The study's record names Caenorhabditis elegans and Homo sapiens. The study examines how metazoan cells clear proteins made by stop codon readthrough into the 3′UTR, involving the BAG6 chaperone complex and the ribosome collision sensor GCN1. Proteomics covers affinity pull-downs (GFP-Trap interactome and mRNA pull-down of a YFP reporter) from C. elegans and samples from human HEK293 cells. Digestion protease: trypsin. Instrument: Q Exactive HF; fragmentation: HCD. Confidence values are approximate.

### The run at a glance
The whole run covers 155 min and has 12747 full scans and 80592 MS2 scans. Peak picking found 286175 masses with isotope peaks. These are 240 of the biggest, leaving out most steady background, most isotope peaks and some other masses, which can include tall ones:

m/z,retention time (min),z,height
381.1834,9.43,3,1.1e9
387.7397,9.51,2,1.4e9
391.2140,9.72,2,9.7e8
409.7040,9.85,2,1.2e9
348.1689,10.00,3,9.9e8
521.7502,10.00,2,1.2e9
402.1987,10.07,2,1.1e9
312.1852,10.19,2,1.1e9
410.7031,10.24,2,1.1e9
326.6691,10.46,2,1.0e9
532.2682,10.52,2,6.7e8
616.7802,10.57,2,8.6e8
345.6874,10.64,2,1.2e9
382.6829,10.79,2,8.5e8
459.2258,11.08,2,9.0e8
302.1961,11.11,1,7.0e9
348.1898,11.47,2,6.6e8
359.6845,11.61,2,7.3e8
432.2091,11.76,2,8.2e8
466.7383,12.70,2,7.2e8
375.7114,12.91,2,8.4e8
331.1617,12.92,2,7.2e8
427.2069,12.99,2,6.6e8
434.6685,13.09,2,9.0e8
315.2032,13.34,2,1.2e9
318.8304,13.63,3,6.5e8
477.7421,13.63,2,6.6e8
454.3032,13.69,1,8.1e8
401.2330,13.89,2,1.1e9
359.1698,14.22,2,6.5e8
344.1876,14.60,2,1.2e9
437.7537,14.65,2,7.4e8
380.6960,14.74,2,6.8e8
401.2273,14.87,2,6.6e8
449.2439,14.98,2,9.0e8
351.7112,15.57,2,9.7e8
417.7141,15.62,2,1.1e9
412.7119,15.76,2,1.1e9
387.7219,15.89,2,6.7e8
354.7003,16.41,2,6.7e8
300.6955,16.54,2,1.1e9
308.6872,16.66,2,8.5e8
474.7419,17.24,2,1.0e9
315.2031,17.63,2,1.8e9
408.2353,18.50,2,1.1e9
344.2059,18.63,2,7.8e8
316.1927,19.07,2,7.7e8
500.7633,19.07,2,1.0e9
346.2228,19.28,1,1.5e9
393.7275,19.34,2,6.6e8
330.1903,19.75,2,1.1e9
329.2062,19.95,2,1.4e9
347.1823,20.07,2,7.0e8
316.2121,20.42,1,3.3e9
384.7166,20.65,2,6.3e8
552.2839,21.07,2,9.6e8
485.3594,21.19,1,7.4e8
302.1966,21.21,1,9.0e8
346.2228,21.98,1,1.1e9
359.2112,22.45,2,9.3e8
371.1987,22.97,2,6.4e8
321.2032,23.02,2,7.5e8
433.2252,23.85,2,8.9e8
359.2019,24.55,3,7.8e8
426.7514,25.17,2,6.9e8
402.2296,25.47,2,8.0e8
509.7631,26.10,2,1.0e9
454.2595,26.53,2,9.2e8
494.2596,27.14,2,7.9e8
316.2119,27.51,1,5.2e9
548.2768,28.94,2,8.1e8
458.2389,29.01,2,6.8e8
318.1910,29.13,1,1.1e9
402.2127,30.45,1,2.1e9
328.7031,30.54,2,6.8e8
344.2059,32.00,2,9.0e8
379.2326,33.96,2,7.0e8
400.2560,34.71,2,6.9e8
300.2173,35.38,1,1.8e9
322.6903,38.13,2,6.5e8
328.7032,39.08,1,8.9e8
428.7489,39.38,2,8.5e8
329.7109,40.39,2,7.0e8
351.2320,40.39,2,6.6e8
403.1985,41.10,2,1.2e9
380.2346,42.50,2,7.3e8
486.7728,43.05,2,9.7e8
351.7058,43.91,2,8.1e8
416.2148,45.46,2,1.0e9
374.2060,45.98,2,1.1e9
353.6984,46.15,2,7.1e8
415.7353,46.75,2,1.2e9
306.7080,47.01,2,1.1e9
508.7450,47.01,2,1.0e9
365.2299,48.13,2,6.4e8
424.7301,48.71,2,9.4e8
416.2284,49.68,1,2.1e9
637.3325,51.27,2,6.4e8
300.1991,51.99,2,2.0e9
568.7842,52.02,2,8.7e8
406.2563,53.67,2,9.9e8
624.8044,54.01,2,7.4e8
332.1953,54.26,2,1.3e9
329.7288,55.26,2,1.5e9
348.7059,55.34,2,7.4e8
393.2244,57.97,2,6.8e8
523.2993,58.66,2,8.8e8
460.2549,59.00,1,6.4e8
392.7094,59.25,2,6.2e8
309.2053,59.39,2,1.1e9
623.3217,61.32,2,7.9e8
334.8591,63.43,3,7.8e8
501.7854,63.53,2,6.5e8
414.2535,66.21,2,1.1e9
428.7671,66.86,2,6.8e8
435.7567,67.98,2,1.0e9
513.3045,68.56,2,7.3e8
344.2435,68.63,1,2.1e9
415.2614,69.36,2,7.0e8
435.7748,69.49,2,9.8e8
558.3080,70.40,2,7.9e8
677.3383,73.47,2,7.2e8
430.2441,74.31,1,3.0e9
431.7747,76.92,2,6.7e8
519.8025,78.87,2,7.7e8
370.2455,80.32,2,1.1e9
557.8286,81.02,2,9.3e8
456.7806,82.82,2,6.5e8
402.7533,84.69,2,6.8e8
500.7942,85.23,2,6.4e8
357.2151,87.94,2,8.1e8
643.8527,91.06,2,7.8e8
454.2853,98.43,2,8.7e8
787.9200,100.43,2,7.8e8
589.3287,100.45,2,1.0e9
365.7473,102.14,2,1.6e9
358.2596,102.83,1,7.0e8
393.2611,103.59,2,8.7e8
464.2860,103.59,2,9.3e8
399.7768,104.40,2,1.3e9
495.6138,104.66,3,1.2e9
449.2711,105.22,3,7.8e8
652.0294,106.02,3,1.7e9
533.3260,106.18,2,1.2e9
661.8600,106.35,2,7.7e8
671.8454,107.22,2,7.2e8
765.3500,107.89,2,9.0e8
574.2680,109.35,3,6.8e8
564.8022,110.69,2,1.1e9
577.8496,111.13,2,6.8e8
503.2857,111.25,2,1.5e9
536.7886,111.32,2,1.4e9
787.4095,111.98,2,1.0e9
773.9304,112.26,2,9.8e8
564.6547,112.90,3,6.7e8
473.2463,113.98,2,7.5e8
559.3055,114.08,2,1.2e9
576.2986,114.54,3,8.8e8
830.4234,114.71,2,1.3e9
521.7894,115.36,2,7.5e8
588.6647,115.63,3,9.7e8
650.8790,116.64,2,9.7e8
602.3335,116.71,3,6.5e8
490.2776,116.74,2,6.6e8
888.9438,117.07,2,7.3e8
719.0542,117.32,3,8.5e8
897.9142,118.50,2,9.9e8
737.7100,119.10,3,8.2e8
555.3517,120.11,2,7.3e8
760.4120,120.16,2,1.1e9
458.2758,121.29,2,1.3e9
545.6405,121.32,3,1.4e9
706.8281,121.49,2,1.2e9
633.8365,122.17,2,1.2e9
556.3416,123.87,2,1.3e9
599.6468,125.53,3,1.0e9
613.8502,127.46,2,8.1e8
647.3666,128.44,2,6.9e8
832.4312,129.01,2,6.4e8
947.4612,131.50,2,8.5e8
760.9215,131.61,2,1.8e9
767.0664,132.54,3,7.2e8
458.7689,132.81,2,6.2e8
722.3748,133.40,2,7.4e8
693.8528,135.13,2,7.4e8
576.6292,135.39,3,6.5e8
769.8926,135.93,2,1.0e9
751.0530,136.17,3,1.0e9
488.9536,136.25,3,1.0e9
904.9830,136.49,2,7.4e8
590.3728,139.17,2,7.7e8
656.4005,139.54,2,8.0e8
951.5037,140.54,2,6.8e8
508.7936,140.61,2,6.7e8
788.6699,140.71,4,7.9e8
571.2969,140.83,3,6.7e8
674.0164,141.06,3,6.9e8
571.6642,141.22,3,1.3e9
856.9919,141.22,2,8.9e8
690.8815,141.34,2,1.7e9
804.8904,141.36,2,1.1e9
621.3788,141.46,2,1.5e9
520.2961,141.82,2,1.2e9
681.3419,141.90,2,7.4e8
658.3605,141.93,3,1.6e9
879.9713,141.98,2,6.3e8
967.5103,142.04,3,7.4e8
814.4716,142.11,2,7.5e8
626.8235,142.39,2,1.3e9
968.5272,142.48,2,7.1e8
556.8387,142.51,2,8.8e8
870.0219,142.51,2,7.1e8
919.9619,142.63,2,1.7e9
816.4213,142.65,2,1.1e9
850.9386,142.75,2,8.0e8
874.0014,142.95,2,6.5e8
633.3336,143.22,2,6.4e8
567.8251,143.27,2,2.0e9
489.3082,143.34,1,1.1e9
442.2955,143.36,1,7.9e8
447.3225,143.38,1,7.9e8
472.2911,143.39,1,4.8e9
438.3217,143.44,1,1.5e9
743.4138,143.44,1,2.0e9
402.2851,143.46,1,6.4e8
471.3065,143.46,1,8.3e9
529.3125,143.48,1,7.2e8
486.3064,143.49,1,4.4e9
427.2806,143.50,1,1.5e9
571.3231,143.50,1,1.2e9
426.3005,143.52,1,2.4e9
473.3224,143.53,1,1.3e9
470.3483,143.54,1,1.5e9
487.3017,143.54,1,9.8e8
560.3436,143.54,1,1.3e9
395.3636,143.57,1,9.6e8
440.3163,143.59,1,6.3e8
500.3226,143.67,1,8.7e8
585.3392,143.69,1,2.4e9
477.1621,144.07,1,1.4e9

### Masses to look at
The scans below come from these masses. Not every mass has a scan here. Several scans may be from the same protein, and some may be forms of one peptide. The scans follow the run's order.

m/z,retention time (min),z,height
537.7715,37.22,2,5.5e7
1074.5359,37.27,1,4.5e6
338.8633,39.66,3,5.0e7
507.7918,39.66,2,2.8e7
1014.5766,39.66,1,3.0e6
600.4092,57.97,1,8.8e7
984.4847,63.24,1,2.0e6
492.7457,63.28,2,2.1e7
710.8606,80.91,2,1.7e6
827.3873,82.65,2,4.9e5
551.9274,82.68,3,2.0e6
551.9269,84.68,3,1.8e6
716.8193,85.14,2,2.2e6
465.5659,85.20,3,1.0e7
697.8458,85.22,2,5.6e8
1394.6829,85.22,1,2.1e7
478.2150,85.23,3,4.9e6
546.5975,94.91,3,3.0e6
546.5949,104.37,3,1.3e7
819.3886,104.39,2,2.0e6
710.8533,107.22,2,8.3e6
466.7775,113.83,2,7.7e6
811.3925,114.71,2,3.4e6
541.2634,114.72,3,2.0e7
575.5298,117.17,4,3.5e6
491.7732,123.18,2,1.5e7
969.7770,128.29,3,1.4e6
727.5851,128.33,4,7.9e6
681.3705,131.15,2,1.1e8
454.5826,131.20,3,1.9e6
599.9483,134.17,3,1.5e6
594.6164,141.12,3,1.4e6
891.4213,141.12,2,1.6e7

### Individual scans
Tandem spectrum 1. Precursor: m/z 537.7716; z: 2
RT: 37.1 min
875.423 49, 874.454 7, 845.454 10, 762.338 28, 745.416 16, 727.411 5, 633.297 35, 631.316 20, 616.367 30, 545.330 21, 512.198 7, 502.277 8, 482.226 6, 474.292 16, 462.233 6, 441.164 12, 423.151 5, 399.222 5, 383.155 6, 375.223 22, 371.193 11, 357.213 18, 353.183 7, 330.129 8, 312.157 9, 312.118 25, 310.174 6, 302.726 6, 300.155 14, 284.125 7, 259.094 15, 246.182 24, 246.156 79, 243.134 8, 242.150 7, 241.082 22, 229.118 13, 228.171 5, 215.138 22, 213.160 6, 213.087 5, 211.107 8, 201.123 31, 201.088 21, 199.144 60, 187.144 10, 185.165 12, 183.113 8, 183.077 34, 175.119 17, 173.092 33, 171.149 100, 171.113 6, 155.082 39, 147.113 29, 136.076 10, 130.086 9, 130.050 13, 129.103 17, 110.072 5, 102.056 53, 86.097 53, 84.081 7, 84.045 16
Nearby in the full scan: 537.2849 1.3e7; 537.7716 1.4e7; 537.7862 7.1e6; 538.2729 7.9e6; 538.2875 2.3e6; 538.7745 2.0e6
Shortlist:
1. EAEEAAVEVK | 0.99
Interpreted peaks:
84.045	Imm-E-H2O
84.081	Imm-K-NH3
102.056	a1
129.103	y1-H2O
130.086	y1-NH3
147.113	y1
173.092	a2
183.077	b2-H2O
201.088	b2
228.171	y2-H2O
242.150	int. AAV
246.182	y2
300.155	int. AVE
312.118	b3-H2O
330.129	b3
357.213	y3-H2O
371.193	int. EAAV
375.223	y3
399.222	int. AVEV
441.164	b4-H2O
474.292	y4
512.198	b5-H2O
545.330	y5
616.367	y6
745.416	y7
874.454	y8

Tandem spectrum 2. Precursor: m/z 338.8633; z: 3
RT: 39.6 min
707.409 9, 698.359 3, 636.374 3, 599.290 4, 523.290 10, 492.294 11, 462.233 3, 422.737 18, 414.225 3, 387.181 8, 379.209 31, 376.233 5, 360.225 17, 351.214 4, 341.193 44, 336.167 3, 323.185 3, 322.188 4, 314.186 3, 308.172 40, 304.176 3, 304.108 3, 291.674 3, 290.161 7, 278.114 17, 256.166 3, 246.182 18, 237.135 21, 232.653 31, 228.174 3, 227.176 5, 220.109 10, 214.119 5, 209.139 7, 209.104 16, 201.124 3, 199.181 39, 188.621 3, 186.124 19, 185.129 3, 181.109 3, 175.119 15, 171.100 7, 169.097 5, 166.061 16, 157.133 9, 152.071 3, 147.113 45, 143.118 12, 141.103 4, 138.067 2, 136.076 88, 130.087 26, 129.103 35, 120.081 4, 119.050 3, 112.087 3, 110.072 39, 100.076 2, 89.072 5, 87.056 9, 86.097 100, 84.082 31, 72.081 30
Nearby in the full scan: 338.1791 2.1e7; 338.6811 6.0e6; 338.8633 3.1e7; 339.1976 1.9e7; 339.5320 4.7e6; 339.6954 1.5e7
Shortlist:
1. AVHALYNVK | 0.99
Interpreted peaks:
72.081	Imm-V
84.082	Imm-K-NH3
86.097	Imm-L/I
87.056	Imm-N
110.072	Imm-H
129.103	y1-H2O
130.087	y1-NH3
136.076	Imm-Y
143.118	a2
147.113	y1
157.133	int. AL-CO
181.109	int. HA-CO
185.129	int. AL
186.124	int. NV-CO
209.104	int. HA
209.139	int. VH-CO
214.119	int. NV
237.135	int. VH
246.182	y2
278.114	int. YN
290.161	b3-H2O
308.172	b3
322.188	int. HAL
351.214	a4
360.225	y3
379.209	b4
414.225	y7-NH3(2+)
422.737	y7(2+)
462.233	int. ALYN
492.294	b5
523.290	y4
636.374	y5
707.409	y6

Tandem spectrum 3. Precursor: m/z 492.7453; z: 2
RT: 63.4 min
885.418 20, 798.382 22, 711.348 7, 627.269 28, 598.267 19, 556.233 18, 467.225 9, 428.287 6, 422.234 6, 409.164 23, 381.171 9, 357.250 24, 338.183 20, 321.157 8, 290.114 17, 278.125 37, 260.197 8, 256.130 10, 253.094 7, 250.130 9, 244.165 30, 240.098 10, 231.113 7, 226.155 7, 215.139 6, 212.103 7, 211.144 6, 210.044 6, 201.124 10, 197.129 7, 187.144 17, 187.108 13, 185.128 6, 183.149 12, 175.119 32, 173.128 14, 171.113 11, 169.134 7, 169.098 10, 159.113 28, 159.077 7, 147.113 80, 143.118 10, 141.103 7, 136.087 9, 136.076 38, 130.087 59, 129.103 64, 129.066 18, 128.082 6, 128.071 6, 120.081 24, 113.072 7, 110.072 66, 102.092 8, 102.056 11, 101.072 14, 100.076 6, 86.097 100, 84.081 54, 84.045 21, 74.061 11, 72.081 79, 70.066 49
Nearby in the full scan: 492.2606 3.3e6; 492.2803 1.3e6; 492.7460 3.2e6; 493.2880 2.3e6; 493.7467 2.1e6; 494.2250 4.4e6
Shortlist:
1. VSSLMEYR | 0.99
Interpreted peaks:
72.081	Imm-V
84.045	Imm-E-H2O
86.097	Imm-L/I
102.056	Imm-E
136.076	Imm-Y
159.113	a2
169.098	b2-H2O
175.119	y1
187.108	b2
256.130	b3-H2O
321.157	y2-NH3
338.183	y2
467.225	y3
598.267	y4
711.348	y5
798.382	y6
885.418	y7

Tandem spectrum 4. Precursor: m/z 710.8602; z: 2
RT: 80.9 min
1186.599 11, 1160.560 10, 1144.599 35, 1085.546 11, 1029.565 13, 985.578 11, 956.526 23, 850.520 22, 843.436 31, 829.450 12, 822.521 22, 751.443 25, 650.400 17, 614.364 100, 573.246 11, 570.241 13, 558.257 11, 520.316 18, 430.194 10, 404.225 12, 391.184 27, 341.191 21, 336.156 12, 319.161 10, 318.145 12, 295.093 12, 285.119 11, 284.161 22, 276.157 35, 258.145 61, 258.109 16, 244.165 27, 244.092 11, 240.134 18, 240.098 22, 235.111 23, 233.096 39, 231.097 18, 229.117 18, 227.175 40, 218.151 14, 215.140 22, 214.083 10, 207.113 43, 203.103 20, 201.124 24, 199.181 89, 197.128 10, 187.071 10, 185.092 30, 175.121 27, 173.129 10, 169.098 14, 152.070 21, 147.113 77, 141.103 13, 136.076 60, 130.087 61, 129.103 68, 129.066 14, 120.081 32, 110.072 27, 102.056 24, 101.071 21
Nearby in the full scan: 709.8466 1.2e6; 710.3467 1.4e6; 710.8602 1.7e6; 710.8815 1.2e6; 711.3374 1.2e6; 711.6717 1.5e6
Shortlist:
1. AYTELNDPITQR | 0.99
Interpreted peaks:
101.071	Imm-Q
102.056	Imm-E
136.076	Imm-Y
175.121	y1
207.113	a2
235.111	b2
318.145	b3-H2O
336.156	b3
404.225	y3
614.364	y5
843.436	y7
956.526	y8
1085.546	y9
1186.599	y10

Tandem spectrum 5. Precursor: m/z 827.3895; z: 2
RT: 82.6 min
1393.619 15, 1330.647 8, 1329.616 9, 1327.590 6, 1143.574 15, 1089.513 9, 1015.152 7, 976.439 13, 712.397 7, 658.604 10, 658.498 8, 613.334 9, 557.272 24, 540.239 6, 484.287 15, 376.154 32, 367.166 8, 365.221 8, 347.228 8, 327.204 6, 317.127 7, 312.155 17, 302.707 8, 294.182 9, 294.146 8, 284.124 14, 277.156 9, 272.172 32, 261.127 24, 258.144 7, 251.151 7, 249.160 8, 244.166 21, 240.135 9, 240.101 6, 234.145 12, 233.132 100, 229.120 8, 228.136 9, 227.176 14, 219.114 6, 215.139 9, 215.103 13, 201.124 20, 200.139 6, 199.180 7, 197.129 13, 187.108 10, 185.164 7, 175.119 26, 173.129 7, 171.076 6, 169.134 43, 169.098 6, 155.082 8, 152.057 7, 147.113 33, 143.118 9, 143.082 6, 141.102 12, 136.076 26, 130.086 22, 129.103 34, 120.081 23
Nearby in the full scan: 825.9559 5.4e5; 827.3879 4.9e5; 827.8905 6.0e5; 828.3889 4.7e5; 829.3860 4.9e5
Shortlist:
1. M(ox)IDASNFM(ox)VEHLSK | 0.99
Interpreted peaks:
120.081	Imm-F
129.103	y1-H2O
130.086	y1-NH3
147.113	y1
197.129	b2-CH4SO
233.132	a2
234.145	y2
261.127	b2
312.155	b3-CH4SO
347.228	y3
376.154	b3
484.287	y4
613.334	y5
712.397	y6
1143.574	y10-CH4SO

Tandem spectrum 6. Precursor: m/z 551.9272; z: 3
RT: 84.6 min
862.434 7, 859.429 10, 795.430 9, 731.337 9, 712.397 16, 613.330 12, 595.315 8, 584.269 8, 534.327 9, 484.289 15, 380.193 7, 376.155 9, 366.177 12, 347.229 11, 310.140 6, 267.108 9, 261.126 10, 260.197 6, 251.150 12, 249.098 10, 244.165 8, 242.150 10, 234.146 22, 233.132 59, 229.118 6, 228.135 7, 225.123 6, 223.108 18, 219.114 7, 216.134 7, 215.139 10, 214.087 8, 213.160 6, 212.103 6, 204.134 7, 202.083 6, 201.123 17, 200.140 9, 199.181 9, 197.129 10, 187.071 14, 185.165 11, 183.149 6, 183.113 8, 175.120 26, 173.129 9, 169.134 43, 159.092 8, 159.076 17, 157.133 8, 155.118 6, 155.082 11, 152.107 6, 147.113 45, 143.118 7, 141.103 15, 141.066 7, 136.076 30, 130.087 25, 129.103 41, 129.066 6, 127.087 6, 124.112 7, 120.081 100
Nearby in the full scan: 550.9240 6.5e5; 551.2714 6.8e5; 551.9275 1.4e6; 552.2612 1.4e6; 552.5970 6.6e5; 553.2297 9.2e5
Same neutral mass as scan 5, in a different charge state, but 2 min later. Shared peaks include scan 5's b2, b3, y1, y2, y3, y4, y5 and y6.
Shortlist:
1. M(ox)IDASNFM(ox)VEHLSK | 0.99
Interpreted peaks:
120.081	Imm-F
129.103	y1-H2O
130.087	y1-NH3
147.113	y1
197.129	b2-CH4SO
216.134	y2-H2O
233.132	a2
234.146	y2
261.126	b2
347.229	y3
366.177	int. VEH
376.155	b3
380.193	int. EHL
484.289	y4
584.269	b6-CH4SO
595.315	y5-H2O
613.330	y5
712.397	y6
731.337	b7-CH4SO
859.429	y7

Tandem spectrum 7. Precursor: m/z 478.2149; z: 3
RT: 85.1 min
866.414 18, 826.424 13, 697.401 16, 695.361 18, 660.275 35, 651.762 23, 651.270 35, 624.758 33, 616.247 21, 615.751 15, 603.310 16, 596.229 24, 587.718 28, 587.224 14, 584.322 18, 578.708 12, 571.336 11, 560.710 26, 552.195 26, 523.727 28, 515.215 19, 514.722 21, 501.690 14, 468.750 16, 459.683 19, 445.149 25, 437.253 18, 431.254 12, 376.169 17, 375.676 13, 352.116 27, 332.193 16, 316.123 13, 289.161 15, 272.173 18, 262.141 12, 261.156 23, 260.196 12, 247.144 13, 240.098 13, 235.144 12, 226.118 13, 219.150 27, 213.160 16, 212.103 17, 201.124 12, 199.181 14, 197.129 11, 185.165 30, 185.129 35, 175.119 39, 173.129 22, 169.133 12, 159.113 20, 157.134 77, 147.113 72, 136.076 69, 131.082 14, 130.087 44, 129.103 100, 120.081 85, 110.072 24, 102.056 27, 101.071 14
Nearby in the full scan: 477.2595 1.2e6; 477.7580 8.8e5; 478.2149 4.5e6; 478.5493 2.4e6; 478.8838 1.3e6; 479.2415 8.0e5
Shortlist:
1. LASDYDALDVANK and a calcium ion in place of two protons (+37.947 Da), position not fixed by the fragments | 0.90
Interpreted peaks:
129.103	y1-H2O
130.087	y1-NH3
131.082	y2(2+)
136.076	Imm-Y
147.113	y1
157.134	a2
185.129	b2
261.156	y2
332.193	y3
514.722	y9-H2O(2+)
515.215	y9-NH3(2+)
523.727	y9(2+)
615.751	y11-H2O(2+)
616.247	y11-NH3(2+)
624.758	y11(2+)
651.270	y12-H2O(2+)
651.762	y12-NH3(2+)
660.275	y12(2+)

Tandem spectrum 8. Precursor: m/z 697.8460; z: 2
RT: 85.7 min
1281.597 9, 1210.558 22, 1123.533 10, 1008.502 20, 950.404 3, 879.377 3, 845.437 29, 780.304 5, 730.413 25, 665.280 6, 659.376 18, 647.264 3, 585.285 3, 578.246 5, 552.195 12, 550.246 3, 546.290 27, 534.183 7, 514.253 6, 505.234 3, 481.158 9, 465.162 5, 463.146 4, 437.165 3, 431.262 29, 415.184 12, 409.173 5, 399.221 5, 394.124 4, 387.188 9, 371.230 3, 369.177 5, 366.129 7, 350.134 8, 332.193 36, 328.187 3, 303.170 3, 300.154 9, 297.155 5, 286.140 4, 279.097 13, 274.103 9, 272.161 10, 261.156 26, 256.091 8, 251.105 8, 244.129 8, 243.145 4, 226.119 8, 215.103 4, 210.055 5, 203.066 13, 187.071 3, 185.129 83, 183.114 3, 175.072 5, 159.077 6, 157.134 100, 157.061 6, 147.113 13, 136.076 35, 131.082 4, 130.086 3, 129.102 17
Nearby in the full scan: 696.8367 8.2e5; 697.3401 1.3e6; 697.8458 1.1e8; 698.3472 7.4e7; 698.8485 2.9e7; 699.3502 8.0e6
Compared with scan 7, this peptide measures about 37.95 Da lighter. The peaks in common include that scan's b2, y1, y2 and y3.
Shortlist:
1. LASDYDALDVANK | 0.99
Interpreted peaks:
129.102	y1-H2O
130.086	y1-NH3
131.082	int. AS-CO
136.076	Imm-Y
147.113	y1
157.134	a2
159.077	int. AS
175.072	int. SD-CO
185.129	b2
187.071	int. DA
203.066	int. SD
215.103	int. DV
243.145	y2-H2O
244.129	y2-NH3
251.105	int. DY-CO
256.091	int. ASD-H2O
261.156	y2
272.161	b3
274.103	int. ASD
279.097	int. DY
286.140	int. DVA
300.154	int. DAL
328.187	int. LDV
332.193	y3
350.134	int. YDA
366.129	int. SDY
369.177	b4-H2O
387.188	b4
394.124	int. DYD
399.221	int. ALDV
415.184	int. DALD
431.262	y4
437.165	int. ASDY
465.162	int. DYDA
481.158	int. SDYD
546.290	y5
550.246	b5
647.264	b6-H2O
659.376	y6
665.280	b6
730.413	y7
845.437	y8
1008.502	y9
1123.533	y10
1210.558	y11
1281.597	y12

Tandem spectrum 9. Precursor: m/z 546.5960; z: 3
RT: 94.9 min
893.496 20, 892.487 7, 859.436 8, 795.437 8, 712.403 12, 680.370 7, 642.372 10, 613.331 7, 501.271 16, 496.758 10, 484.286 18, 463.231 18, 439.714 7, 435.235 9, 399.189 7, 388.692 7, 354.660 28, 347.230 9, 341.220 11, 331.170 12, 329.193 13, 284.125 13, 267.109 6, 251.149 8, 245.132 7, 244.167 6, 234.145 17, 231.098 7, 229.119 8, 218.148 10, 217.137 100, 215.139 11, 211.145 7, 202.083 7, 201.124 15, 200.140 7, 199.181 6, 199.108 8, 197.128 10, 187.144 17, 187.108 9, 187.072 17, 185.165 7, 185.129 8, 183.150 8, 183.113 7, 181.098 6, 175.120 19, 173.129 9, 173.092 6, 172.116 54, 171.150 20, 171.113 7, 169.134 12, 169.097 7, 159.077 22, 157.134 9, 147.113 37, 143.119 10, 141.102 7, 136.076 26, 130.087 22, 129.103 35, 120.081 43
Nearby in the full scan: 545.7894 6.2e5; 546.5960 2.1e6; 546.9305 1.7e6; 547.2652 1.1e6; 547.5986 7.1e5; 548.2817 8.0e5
Compared with scan 6, this peptide measures about 15.99 Da lighter. Shared peaks include that scan's y1, y2, y3, y4, y5, y6 and y7. Moved by the same mass: that scan's b2 to 245.132.
Shortlist:
1. MIDASNFM(ox)VEHLSK | 0.99
Interpreted peaks:
120.081	Imm-F
129.103	y1-H2O
130.087	y1-NH3
147.113	y1
217.137	a2
234.145	y2
245.132	b2
347.230	y3
484.286	y4
613.331	y5
712.403	y6
795.437	y7-CH4SO
859.436	y7

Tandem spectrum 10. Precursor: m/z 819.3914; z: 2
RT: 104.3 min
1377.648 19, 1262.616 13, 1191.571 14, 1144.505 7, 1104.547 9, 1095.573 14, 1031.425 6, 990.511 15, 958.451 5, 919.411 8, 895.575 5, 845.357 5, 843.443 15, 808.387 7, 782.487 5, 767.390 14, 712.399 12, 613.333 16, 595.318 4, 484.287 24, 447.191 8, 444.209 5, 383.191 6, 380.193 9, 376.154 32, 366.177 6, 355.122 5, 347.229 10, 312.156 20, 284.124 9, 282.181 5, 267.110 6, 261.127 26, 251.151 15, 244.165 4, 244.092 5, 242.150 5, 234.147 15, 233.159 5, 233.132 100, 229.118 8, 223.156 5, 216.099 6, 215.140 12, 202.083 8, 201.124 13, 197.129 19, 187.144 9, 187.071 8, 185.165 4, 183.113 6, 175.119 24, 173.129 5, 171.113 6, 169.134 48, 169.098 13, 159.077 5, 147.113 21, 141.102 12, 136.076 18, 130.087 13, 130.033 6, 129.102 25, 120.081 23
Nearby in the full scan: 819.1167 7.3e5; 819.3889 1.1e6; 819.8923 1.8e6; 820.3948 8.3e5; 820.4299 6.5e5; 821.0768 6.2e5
Same neutral mass as scan 9, at another charge, but 9 min later. A modification may sit on another residue here, which would move the fragments between the two sites. Recurring here: scan 9's y1, y2, y3, y4, y5 and y6.
Shortlist:
1. M(ox)IDASNFMVEHLSK | 0.99
Interpreted peaks:
120.081	Imm-F
129.102	y1-H2O
130.087	y1-NH3
147.113	y1
159.077	int. AS
173.129	int. LS-CO
183.113	int. LS-H2O
187.071	int. DA
197.129	b2-CH4SO
201.124	int. LS
202.083	int. SN
223.156	int. HL-CO
229.118	int. ID
233.132	a2
234.147	y2
251.151	int. HL
261.127	b2
267.110	int. EH
312.156	b3-CH4SO
347.229	y3
366.177	int. VEH
376.154	b3
380.193	int. EHL
383.191	b4-CH4SO
447.191	b4
484.287	y4
595.318	y5-H2O
613.333	y5
712.399	y6
843.443	y7
990.511	y8
1104.547	y9
1191.571	y10
1262.616	y11
1377.648	y12

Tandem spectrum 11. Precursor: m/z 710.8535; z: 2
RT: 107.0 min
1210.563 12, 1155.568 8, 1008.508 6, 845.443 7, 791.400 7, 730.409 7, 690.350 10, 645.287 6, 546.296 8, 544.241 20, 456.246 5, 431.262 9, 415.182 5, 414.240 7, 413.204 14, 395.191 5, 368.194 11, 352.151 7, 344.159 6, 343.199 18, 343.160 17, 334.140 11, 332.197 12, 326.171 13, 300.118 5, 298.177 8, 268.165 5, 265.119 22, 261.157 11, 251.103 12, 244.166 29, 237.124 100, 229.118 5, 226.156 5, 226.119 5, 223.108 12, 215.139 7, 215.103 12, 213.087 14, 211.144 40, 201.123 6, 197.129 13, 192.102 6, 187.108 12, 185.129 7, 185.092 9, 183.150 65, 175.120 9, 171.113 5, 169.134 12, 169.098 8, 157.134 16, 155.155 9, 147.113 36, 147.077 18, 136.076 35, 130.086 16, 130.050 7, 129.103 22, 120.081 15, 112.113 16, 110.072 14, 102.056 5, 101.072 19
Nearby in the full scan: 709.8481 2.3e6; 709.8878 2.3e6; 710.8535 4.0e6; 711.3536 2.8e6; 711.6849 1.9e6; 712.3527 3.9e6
Compared with scan 8, this peptide measures about 26.02 Da heavier. The peaks in common include scan 8's y2, y3, y4, y5, y7, y8, y9 and y11. Moved by the same mass: scan 8's b2 to 211.144, b3 to 298.177, b4 to 413.204.
Shortlist:
1. (+26)-LASDYDALDVANK | 0.85
2. anything else | 0.15
Interpreted peaks:
112.113	a1
129.103	y1-H2O
130.086	y1-NH3
136.076	Imm-Y
147.113	y1
183.150	a2
211.144	b2
261.157	y2
298.177	b3
332.197	y3
395.191	b4-H2O
413.204	b4
414.240	y4-NH3
415.182	int. DALD
431.262	y4
546.296	y5
730.409	y7
845.443	y8
1008.508	y9
1210.563	y11

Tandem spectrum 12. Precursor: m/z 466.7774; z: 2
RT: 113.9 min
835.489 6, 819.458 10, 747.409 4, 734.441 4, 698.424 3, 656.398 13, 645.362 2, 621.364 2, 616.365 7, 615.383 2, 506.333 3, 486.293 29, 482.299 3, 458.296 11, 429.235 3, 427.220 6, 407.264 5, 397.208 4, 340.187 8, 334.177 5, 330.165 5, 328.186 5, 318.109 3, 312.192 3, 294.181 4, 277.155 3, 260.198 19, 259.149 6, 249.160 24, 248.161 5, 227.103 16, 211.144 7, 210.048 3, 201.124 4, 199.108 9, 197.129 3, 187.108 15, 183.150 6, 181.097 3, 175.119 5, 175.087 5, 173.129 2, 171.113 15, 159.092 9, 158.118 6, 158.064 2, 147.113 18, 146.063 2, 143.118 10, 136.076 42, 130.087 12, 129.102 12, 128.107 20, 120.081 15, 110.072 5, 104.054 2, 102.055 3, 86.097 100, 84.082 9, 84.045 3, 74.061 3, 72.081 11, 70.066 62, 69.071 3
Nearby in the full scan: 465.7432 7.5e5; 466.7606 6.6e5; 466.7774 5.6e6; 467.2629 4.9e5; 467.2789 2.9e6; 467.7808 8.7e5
Shortlist:
1. PTLDVFIK | 0.90
Interpreted peaks:
70.066	Imm-P
72.081	Imm-V
74.061	Imm-T
84.082	Imm-K-NH3
86.097	Imm-L/I
120.081	Imm-F
129.102	y1-H2O
130.087	y1-NH3
147.113	y1
171.113	a2
181.097	b2-H2O
199.108	b2
260.198	y2
294.181	b3-H2O
312.192	b3
328.186	int. LDV
330.165	int. TLD
407.264	y3
427.220	b4
429.235	int. TLDV
506.333	y4
621.364	y5
734.441	y6
835.489	y7
Probably co-isolated: IYGLPELK, 2+, precursor 466.78. Ions: b2 277.155, b3 334.177, y4 486.293, y6 656.398, y7 819.458

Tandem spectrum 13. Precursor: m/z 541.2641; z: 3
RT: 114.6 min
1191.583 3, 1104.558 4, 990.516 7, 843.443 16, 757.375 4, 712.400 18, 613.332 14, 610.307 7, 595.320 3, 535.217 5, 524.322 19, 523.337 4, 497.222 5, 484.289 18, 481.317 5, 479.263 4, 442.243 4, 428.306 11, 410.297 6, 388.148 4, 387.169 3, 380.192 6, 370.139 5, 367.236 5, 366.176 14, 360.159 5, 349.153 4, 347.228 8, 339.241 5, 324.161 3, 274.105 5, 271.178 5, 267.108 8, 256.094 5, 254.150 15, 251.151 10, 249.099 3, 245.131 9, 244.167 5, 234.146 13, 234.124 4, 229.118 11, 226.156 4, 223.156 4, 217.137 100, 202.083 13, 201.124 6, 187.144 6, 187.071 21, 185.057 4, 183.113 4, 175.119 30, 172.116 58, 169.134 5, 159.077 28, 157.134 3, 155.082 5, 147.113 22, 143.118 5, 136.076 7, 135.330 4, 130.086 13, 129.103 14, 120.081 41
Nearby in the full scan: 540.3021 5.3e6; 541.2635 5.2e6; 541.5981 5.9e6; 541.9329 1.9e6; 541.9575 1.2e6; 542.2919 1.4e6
Compared with scan 9, this peptide measures about 16.00 Da lighter. The peaks in common include scan 9's b2, y1, y2, y3, y4, y5 and y6. Shifted by that mass: that scan's y7 to 843.443.
Shortlist:
1. MIDASNFMVEHLSK | 0.99
Interpreted peaks:
120.081	Imm-F
129.103	y1-H2O
130.086	y1-NH3
147.113	y1
159.077	int. AS
183.113	int. LS-H2O
187.071	int. DA
201.124	int. LS
202.083	int. SN
217.137	a2
223.156	int. HL-CO
229.118	int. ID
234.146	y2
245.131	b2
249.099	int. EH-H2O
251.151	int. HL
256.094	int. DAS-H2O
267.108	int. EH
274.105	int. DAS
347.228	y3
349.153	int. SNF
360.159	b3
366.176	int. VEH
380.192	int. EHL
388.148	int. DASN
479.263	int. VEHL
484.289	y4
497.222	int. MVEH
595.320	y5-H2O
613.332	y5
712.400	y6
843.443	y7
990.516	y8
1104.558	y9
1191.583	y10

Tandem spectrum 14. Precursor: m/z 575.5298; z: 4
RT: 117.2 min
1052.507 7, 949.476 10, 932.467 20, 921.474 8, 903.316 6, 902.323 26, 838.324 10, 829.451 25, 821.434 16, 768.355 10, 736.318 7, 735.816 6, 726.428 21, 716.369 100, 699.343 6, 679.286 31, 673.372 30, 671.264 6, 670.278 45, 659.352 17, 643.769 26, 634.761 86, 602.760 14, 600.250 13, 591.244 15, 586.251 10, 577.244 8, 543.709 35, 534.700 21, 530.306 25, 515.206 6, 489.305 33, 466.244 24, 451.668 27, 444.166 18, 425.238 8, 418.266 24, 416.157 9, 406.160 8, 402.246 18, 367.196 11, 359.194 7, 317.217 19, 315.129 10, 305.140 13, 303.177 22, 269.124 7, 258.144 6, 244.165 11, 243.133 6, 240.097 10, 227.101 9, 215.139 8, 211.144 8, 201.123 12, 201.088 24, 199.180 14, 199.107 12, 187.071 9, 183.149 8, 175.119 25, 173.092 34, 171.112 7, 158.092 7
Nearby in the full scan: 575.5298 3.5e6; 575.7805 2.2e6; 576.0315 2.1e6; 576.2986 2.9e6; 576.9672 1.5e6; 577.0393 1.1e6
Shortlist:
1. DRM(ox)DHC(cam)APSLSALIGEQVGAR | 0.99
Interpreted peaks:
158.092	y1-NH3
171.112	int. IG
175.119	y1
187.071	int. GE
201.123	int. SL
303.177	y3
315.129	int. GEQ
359.194	int. SLSA
402.246	y4
416.157	int. C(cam)APS
451.668	b7(2+)
530.306	y5
534.700	b9-H2O(2+)
543.709	b9(2+)
591.244	b10-H2O(2+)
600.250	b10(2+)
634.761	b11-H2O(2+)
643.769	b11(2+)
659.352	y6
670.278	b12-H2O(2+)
671.264	b5
679.286	b12(2+)
699.343	y7-NH3
716.369	y7
829.451	y8
838.324	b7-CH4SO
902.323	b7
932.467	y18-NH3(2+)

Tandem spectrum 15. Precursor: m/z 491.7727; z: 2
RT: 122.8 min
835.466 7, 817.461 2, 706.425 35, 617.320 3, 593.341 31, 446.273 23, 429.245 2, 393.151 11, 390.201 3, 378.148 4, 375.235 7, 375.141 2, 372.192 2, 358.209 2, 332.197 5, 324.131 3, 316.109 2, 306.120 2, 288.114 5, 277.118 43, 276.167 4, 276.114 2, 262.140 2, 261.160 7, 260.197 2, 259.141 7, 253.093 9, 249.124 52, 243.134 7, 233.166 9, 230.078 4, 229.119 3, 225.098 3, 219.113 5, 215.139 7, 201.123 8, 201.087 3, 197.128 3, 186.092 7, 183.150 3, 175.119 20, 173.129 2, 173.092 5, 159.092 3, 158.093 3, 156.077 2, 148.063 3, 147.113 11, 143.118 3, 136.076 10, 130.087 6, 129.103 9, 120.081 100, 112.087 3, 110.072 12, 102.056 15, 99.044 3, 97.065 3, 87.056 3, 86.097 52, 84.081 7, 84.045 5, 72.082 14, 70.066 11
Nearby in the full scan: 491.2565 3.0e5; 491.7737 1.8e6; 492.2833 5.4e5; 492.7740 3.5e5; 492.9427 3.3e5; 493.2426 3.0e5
Shortlist:
1. FELFAVTR | 0.99
Interpreted peaks:
72.082	Imm-V
84.045	Imm-E-H2O
86.097	Imm-L/I
102.056	Imm-E
112.087	Imm-R-NH3
120.081	Imm-F
158.093	y1-NH3
173.129	int. VT-CO
175.119	y1
201.123	int. VT
215.139	int. EL-CO
219.113	int. FA
233.166	int. LF-CO
243.134	int. EL
249.124	a2
259.141	y2-NH3
261.160	int. LF
276.167	y2
277.118	b2
332.197	int. LFA
358.209	y3-NH3
372.192	b3-H2O
375.235	y3
390.201	b3
429.245	y4-NH3
446.273	y4
593.341	y5
706.425	y6
817.461	y7-H2O
835.466	y7

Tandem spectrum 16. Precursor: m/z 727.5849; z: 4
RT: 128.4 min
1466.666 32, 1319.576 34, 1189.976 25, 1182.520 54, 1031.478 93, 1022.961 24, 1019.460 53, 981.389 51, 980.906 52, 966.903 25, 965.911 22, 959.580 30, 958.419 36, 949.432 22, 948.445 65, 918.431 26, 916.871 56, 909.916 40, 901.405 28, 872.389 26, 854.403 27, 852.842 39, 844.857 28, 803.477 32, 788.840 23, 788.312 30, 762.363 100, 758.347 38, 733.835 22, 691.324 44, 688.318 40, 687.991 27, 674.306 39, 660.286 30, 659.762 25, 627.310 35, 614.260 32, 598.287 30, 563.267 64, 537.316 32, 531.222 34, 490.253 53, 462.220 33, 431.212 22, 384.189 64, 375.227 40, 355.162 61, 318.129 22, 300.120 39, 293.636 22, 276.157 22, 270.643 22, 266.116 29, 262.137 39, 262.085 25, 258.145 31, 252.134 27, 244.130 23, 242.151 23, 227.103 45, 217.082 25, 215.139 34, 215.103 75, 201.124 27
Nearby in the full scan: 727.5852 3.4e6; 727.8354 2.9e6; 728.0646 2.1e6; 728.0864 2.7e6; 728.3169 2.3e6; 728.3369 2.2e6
Shortlist:
1. VDPTANM(ox)TPEQLQFHYFNMHDLDK | 0.99
Interpreted peaks:
215.103	b2
244.130	y2-H2O
262.137	y2
355.162	int. PEQ
375.227	y3
384.189	int. PTAN
490.253	y4
531.222	int. PTANM(ox)
598.287	b6
627.310	y5
660.286	y10(2+)
687.991	y16(3+)
733.835	y11(2+)
758.347	y6
788.840	y12-H2O(2+)
854.403	y13(2+)
872.389	y7
909.916	y14-NH3(2+)
918.431	y14(2+)
1019.460	y8
1022.961	y16-NH3(2+)
1031.478	y16(2+)
1182.520	y9
1319.576	y10
1466.666	y11

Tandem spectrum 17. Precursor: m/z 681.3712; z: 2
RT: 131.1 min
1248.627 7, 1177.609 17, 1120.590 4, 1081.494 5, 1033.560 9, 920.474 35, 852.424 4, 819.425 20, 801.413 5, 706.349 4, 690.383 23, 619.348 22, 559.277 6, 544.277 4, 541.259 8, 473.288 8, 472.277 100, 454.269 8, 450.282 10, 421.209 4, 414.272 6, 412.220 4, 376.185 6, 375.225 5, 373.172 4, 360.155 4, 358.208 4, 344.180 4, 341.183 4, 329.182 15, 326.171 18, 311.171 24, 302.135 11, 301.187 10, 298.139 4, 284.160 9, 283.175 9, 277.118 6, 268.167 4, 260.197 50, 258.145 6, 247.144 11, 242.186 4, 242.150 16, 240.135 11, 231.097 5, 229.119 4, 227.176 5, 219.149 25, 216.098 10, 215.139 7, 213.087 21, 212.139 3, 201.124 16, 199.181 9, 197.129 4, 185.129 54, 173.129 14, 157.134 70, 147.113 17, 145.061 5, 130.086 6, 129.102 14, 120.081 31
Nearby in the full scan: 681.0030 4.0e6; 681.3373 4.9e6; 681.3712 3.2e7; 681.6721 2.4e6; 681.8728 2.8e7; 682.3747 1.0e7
Shortlist:
1. LAGSLTEAFPDLK | 0.99
Interpreted peaks:
120.081	Imm-F
129.102	y1-H2O
130.086	y1-NH3
145.061	int. GS
147.113	y1
157.134	a2
173.129	int. SL-CO
185.129	b2
197.129	int. LT-H2O
201.124	int. SL
213.087	int. PD
215.139	int. LT
216.098	int. AGS
229.119	int. DL
231.097	int. TE
240.135	int. GSL-H2O
242.150	b3
242.186	y2-H2O
258.145	int. GSL
260.197	y2
301.187	a4
302.135	int. TEA
311.171	b4-H2O
326.171	int. PDL
329.182	b4
344.180	int. LTE
360.155	int. FPD
375.225	y3
454.269	y4-H2O
472.277	y4
619.348	y5
690.383	y6
801.413	y7-H2O
819.425	y7
920.474	y8
1033.560	y9
1120.590	y10
1177.609	y11

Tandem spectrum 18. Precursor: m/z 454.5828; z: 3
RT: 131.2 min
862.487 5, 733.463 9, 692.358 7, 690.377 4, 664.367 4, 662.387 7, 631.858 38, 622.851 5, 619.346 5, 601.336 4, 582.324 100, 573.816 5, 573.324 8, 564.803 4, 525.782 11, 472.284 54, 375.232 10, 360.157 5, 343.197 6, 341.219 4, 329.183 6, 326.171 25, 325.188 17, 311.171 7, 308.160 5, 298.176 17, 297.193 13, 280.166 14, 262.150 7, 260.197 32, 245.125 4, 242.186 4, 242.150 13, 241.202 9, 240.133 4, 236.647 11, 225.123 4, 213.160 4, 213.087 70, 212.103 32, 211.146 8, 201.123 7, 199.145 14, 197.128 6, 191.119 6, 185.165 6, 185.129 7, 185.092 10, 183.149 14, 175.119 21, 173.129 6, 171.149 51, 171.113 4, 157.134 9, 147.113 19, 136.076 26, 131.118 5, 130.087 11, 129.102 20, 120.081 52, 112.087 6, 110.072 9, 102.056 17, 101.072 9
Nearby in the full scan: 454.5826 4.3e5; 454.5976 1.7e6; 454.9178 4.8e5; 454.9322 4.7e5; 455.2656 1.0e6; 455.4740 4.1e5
The same neutral mass as scan 17, in a different charge state and at about the same time. Recurring here: that scan's b2, b3, b4, y1, y2, y5 and y6.
Shortlist:
1. LAGSLTEAFPDLK | 0.99
Interpreted peaks:
102.056	Imm-E
120.081	Imm-F
129.102	y1-H2O
130.087	y1-NH3
147.113	y1
157.134	a2
185.129	b2
242.150	b3
242.186	y2-H2O
260.197	y2
311.171	b4-H2O
326.171	int. PDL
329.183	b4
360.157	int. FPD
601.336	y5-H2O
619.346	y5
690.377	y6

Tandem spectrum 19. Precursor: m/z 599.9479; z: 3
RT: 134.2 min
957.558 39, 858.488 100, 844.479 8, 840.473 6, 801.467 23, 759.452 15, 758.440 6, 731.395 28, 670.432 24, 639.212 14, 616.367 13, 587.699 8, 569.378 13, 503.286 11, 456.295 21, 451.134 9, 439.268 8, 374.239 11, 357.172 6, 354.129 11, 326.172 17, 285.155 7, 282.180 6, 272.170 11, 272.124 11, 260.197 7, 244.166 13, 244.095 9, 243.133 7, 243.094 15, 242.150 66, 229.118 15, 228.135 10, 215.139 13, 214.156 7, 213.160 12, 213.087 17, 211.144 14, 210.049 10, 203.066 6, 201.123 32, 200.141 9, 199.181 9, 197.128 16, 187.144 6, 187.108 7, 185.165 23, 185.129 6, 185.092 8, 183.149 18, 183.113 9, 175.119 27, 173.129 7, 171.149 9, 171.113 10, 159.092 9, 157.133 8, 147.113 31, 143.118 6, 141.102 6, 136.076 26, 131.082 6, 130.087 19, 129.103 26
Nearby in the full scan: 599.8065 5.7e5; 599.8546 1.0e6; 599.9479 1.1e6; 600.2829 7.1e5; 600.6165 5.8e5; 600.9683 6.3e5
Shortlist:
1. TSM(ox)GMDISDLDLENIK | 0.50
2. TSMGM(ox)DISDLDLENIK | 0.40
Interpreted peaks for the first candidate:
129.103	y1-H2O
130.087	y1-NH3
147.113	y1
260.197	y2
272.124	b3-CH4SO
374.239	y3
503.286	y4
616.367	y5
639.212	b6
731.395	y6
844.479	y7

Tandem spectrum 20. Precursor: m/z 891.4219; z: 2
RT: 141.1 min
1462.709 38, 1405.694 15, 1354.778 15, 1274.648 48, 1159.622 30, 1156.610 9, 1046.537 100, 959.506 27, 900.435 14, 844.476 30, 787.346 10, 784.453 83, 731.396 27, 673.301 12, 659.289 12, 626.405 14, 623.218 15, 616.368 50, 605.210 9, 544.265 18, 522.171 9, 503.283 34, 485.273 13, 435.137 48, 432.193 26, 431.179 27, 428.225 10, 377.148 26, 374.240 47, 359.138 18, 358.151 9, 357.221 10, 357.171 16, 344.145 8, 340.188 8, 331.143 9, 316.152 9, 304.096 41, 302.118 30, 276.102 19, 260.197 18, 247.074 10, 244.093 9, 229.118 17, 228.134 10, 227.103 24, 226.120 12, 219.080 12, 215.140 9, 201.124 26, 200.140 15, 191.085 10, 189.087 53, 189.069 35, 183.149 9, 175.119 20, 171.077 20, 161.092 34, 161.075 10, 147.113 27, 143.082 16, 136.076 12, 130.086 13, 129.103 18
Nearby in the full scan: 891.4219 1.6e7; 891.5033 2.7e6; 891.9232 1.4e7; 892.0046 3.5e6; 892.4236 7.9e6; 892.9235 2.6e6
Shortlist:
1. TSMGMDISDLDLENIK | 0.99
Interpreted peaks:
129.103	y1-H2O
130.086	y1-NH3
147.113	y1
161.075	int. MG-CO
161.092	a2
171.077	b2-H2O
189.069	int. MG
189.087	b2
191.085	int. SM-CO
200.140	int. NI-CO
201.124	int. IS
219.080	int. SM
228.134	int. NI
229.118	int. DI
244.093	int. EN
247.074	int. MD
260.197	y2
276.102	int. SMG
302.118	b3-H2O
304.096	int. GMD
316.152	int. DIS
344.145	int. DLD
359.138	b4-H2O
374.240	y3
377.148	b4
431.179	int. DISD
435.137	int. MGMD
485.273	y4-H2O
503.283	y4
605.210	b6-H2O
616.368	y5
623.218	b6
731.396	y6
844.476	y7
959.506	y8
1046.537	y9
1159.622	y10
1274.648	y11
1405.694	y12
1462.709	y13

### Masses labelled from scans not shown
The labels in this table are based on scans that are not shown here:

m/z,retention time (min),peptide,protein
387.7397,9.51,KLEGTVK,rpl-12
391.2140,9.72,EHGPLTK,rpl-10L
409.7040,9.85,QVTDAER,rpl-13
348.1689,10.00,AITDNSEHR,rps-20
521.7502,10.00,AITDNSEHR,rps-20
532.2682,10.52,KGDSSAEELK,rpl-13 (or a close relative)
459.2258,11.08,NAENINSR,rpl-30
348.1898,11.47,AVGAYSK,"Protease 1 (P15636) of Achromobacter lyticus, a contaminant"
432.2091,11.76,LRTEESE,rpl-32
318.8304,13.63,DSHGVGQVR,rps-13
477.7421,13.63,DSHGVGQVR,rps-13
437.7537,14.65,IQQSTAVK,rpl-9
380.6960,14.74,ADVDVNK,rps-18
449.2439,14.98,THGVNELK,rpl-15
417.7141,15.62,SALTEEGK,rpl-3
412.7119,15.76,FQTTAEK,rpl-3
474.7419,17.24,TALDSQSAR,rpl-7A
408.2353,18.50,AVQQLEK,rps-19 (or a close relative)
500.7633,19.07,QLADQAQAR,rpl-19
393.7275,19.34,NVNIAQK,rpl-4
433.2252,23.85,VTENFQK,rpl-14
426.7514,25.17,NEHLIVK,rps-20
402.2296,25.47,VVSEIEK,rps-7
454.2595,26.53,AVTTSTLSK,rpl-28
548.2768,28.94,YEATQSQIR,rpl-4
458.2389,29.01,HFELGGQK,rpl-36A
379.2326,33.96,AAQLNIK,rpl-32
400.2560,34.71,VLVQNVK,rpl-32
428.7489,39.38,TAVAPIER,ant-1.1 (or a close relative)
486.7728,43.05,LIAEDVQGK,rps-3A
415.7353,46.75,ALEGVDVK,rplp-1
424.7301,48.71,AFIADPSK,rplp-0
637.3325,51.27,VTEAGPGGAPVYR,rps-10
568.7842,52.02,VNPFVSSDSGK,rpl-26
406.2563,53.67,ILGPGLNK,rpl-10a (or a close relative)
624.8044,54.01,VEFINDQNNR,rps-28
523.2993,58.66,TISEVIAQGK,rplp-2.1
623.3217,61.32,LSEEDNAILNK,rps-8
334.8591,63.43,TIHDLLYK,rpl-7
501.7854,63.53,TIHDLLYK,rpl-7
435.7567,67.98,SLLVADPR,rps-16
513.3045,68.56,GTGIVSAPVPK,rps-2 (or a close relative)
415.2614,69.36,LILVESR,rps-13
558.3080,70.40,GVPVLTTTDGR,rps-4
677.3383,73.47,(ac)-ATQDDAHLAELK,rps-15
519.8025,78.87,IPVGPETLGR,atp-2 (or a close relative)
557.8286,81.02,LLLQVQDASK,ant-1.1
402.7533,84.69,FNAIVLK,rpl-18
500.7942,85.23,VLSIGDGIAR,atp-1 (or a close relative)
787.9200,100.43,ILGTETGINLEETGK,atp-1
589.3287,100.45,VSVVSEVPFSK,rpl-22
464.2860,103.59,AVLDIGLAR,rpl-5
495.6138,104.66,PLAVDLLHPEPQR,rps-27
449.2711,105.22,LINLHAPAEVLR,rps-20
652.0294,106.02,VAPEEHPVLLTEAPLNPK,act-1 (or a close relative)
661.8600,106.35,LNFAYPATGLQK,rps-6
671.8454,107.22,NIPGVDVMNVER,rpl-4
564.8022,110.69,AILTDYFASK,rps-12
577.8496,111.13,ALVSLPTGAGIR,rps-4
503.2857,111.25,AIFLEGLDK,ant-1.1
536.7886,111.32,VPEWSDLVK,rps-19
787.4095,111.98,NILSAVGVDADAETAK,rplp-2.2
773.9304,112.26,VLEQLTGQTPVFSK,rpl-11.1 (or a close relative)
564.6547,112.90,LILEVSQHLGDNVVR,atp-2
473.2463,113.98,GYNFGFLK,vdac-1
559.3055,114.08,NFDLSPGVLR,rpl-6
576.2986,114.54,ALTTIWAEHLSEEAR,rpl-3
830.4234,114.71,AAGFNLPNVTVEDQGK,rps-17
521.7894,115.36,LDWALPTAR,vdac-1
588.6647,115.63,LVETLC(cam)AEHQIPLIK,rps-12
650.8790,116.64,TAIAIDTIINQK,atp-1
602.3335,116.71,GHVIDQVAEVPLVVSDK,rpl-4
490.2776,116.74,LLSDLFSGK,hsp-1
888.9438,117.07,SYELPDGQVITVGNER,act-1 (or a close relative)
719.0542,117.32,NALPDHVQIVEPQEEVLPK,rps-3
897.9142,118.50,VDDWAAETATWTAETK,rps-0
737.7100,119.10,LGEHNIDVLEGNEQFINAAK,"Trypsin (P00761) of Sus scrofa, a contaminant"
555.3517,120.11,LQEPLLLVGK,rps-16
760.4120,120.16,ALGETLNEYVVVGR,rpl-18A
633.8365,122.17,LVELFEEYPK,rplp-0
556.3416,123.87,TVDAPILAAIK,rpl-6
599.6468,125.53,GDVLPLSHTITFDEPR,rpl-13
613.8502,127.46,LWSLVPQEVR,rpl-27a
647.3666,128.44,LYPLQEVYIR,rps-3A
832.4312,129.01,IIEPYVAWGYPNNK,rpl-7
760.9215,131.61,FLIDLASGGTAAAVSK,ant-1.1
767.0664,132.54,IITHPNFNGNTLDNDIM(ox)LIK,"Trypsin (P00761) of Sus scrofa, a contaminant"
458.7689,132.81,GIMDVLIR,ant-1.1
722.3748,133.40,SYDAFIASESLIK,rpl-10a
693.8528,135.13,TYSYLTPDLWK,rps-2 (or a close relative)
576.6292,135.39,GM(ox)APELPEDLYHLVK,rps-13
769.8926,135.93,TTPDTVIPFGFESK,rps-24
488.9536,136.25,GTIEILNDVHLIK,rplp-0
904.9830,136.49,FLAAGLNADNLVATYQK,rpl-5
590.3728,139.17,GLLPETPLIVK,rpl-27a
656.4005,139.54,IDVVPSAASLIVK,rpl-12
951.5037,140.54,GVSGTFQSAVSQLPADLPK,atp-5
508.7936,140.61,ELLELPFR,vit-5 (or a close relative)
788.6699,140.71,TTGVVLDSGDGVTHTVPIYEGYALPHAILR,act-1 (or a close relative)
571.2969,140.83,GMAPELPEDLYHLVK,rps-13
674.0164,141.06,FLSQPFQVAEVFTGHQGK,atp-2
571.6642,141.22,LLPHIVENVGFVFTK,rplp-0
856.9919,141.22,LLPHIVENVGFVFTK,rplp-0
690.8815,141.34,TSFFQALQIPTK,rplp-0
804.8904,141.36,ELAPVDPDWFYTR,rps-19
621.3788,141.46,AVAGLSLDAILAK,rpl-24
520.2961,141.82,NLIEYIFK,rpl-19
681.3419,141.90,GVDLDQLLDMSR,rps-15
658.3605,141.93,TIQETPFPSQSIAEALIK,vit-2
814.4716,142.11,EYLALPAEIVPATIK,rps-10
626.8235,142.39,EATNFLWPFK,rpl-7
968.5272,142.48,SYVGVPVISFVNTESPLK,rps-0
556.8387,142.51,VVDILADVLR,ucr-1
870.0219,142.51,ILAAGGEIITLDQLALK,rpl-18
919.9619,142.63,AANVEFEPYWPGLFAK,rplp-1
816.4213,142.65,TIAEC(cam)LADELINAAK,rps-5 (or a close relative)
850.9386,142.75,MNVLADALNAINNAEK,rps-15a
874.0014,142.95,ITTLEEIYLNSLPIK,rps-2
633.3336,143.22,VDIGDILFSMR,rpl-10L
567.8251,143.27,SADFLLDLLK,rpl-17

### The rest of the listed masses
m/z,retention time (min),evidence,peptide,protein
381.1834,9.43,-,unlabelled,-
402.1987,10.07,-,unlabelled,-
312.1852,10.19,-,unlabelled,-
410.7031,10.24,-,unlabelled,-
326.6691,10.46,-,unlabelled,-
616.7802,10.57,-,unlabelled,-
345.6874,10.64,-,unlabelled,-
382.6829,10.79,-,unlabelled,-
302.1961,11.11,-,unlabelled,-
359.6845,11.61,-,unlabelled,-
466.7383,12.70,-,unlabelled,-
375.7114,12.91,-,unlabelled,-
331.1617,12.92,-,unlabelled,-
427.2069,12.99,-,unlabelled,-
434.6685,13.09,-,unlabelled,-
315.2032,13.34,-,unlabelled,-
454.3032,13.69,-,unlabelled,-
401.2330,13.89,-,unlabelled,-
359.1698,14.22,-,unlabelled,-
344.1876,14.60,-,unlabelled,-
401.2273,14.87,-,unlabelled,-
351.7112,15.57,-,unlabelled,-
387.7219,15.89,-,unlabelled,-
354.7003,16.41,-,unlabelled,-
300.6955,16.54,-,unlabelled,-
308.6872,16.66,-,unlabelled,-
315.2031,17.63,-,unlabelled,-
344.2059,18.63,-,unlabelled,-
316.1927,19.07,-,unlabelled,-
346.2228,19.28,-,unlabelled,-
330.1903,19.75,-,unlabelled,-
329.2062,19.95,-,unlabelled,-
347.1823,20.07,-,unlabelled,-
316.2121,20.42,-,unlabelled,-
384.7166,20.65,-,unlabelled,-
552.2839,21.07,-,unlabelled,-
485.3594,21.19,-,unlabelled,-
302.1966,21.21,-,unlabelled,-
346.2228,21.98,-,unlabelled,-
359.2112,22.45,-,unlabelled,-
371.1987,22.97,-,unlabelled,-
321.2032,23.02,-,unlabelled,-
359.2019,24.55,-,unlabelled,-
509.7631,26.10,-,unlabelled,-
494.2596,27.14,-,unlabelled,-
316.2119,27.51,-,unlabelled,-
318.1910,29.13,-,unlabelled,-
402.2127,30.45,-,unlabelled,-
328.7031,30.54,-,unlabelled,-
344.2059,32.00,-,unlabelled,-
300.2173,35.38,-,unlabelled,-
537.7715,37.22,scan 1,EAEEAAVEVK,nol-56
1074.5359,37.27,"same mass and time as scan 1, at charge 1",EAEEAAVEVK,nol-56
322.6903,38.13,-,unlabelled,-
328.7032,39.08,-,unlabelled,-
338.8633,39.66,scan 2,AVHALYNVK,rpl-23A.2
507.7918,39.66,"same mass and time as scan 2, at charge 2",AVHALYNVK,rpl-23A.2
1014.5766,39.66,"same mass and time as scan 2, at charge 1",AVHALYNVK,rpl-23A.2
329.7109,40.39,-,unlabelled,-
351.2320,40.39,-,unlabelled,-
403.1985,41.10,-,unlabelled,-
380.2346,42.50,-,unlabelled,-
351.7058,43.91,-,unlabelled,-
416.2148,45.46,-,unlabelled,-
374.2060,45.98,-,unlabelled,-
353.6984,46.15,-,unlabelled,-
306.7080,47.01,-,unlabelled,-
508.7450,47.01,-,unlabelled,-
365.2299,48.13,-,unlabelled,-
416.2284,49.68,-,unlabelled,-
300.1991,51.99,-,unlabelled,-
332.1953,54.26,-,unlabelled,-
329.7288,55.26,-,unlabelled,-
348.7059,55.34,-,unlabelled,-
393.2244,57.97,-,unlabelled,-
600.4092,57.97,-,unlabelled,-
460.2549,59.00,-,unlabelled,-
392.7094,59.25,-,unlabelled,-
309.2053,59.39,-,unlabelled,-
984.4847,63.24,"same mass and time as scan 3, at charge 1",VSSLMEYR,nol-56
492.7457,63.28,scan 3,VSSLMEYR,nol-56
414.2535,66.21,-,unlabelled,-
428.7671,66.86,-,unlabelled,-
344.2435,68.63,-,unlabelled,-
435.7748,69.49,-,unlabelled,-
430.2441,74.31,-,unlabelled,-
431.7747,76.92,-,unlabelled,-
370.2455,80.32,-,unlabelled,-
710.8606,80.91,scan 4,AYTELNDPITQR,kars-1
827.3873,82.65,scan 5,M(ox)IDASNFM(ox)VEHLSK,ddp-1
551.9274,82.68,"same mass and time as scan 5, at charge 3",M(ox)IDASNFM(ox)VEHLSK,ddp-1
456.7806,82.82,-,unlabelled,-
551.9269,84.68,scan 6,M(ox)IDASNFM(ox)VEHLSK,ddp-1
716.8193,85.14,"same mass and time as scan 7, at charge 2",LASDYDALDVANK + a calcium ion in place of two protons (+37.947 Da) (site open),rpl-23A.2
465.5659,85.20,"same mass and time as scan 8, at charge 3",LASDYDALDVANK,rpl-23A.2
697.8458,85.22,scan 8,LASDYDALDVANK,rpl-23A.2
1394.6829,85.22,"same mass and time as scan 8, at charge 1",LASDYDALDVANK,rpl-23A.2
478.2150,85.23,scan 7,"LASDYDALDVANK, carrying a calcium ion in place of two protons (+37.947 Da) at an undetermined site",rpl-23A.2
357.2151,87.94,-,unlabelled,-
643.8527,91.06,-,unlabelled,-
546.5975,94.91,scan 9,MIDASNFM(ox)VEHLSK,ddp-1
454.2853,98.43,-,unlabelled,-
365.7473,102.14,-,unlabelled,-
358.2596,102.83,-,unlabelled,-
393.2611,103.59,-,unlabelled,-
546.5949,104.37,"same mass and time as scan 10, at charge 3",M(ox)IDASNFMVEHLSK,ddp-1
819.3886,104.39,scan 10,M(ox)IDASNFMVEHLSK,ddp-1
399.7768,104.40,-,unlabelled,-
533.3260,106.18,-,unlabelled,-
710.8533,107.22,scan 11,(+26)-LASDYDALDVANK,rpl-23A.2
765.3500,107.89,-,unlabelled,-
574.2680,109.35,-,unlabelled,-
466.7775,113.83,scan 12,PTLDVFIK,mrpl-1
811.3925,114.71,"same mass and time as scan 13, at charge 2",MIDASNFMVEHLSK,ddp-1
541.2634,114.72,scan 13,MIDASNFMVEHLSK,ddp-1
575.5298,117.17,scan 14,DRM(ox)DHC(cam)APSLSALIGEQVGAR,nol-56
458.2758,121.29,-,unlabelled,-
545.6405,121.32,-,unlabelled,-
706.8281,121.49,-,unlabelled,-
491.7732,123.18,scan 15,FELFAVTR,kars-1
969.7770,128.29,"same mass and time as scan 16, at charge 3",VDPTANM(ox)TPEQLQFHYFNMHDLDK,EF-hand domain-containing protein (Q20796)
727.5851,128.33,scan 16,VDPTANM(ox)TPEQLQFHYFNMHDLDK,EF-hand domain-containing protein (Q20796)
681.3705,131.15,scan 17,LAGSLTEAFPDLK,nol-56
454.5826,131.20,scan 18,LAGSLTEAFPDLK,nol-56
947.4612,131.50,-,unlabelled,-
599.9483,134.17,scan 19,TSM(ox)GMDISDLDLENIK (site uncertain),nol-56
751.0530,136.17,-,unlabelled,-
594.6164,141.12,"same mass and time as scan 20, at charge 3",TSMGMDISDLDLENIK,nol-56
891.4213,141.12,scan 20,TSMGMDISDLDLENIK,nol-56
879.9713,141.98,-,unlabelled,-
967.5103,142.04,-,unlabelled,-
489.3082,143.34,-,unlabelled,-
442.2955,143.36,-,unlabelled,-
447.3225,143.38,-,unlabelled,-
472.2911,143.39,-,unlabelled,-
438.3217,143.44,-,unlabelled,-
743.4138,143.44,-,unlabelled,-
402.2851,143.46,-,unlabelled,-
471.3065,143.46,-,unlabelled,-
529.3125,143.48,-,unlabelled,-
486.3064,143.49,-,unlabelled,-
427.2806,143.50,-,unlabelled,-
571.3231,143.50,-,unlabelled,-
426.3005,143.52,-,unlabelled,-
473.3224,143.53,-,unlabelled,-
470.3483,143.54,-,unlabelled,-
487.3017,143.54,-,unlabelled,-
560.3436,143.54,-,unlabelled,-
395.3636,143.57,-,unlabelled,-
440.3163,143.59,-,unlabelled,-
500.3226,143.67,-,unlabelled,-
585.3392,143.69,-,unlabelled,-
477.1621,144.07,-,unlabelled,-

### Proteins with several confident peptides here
- Scans 1, 3, 14, 17, 18, 19 and 20: 5 peptides of Nucleolar protein 56 (nol-56, Q21276). These scans cover residues 102-114, 256-271, 277-284, 293-313 and 429-438 of its 486 residues.
- Scans 2, 7, 8 and 11: 2 peptides of Large ribosomal subunit protein uL23B (rpl-23A.2, Q20647). These scans cover residues 102-110 and 130-142 of its 146 residues.
- Scans 4 and 15: 2 peptides of Lysine--tRNA ligase (kars-1, Q22099). These scans cover residues 466-473 and 478-489 of its 572 residues.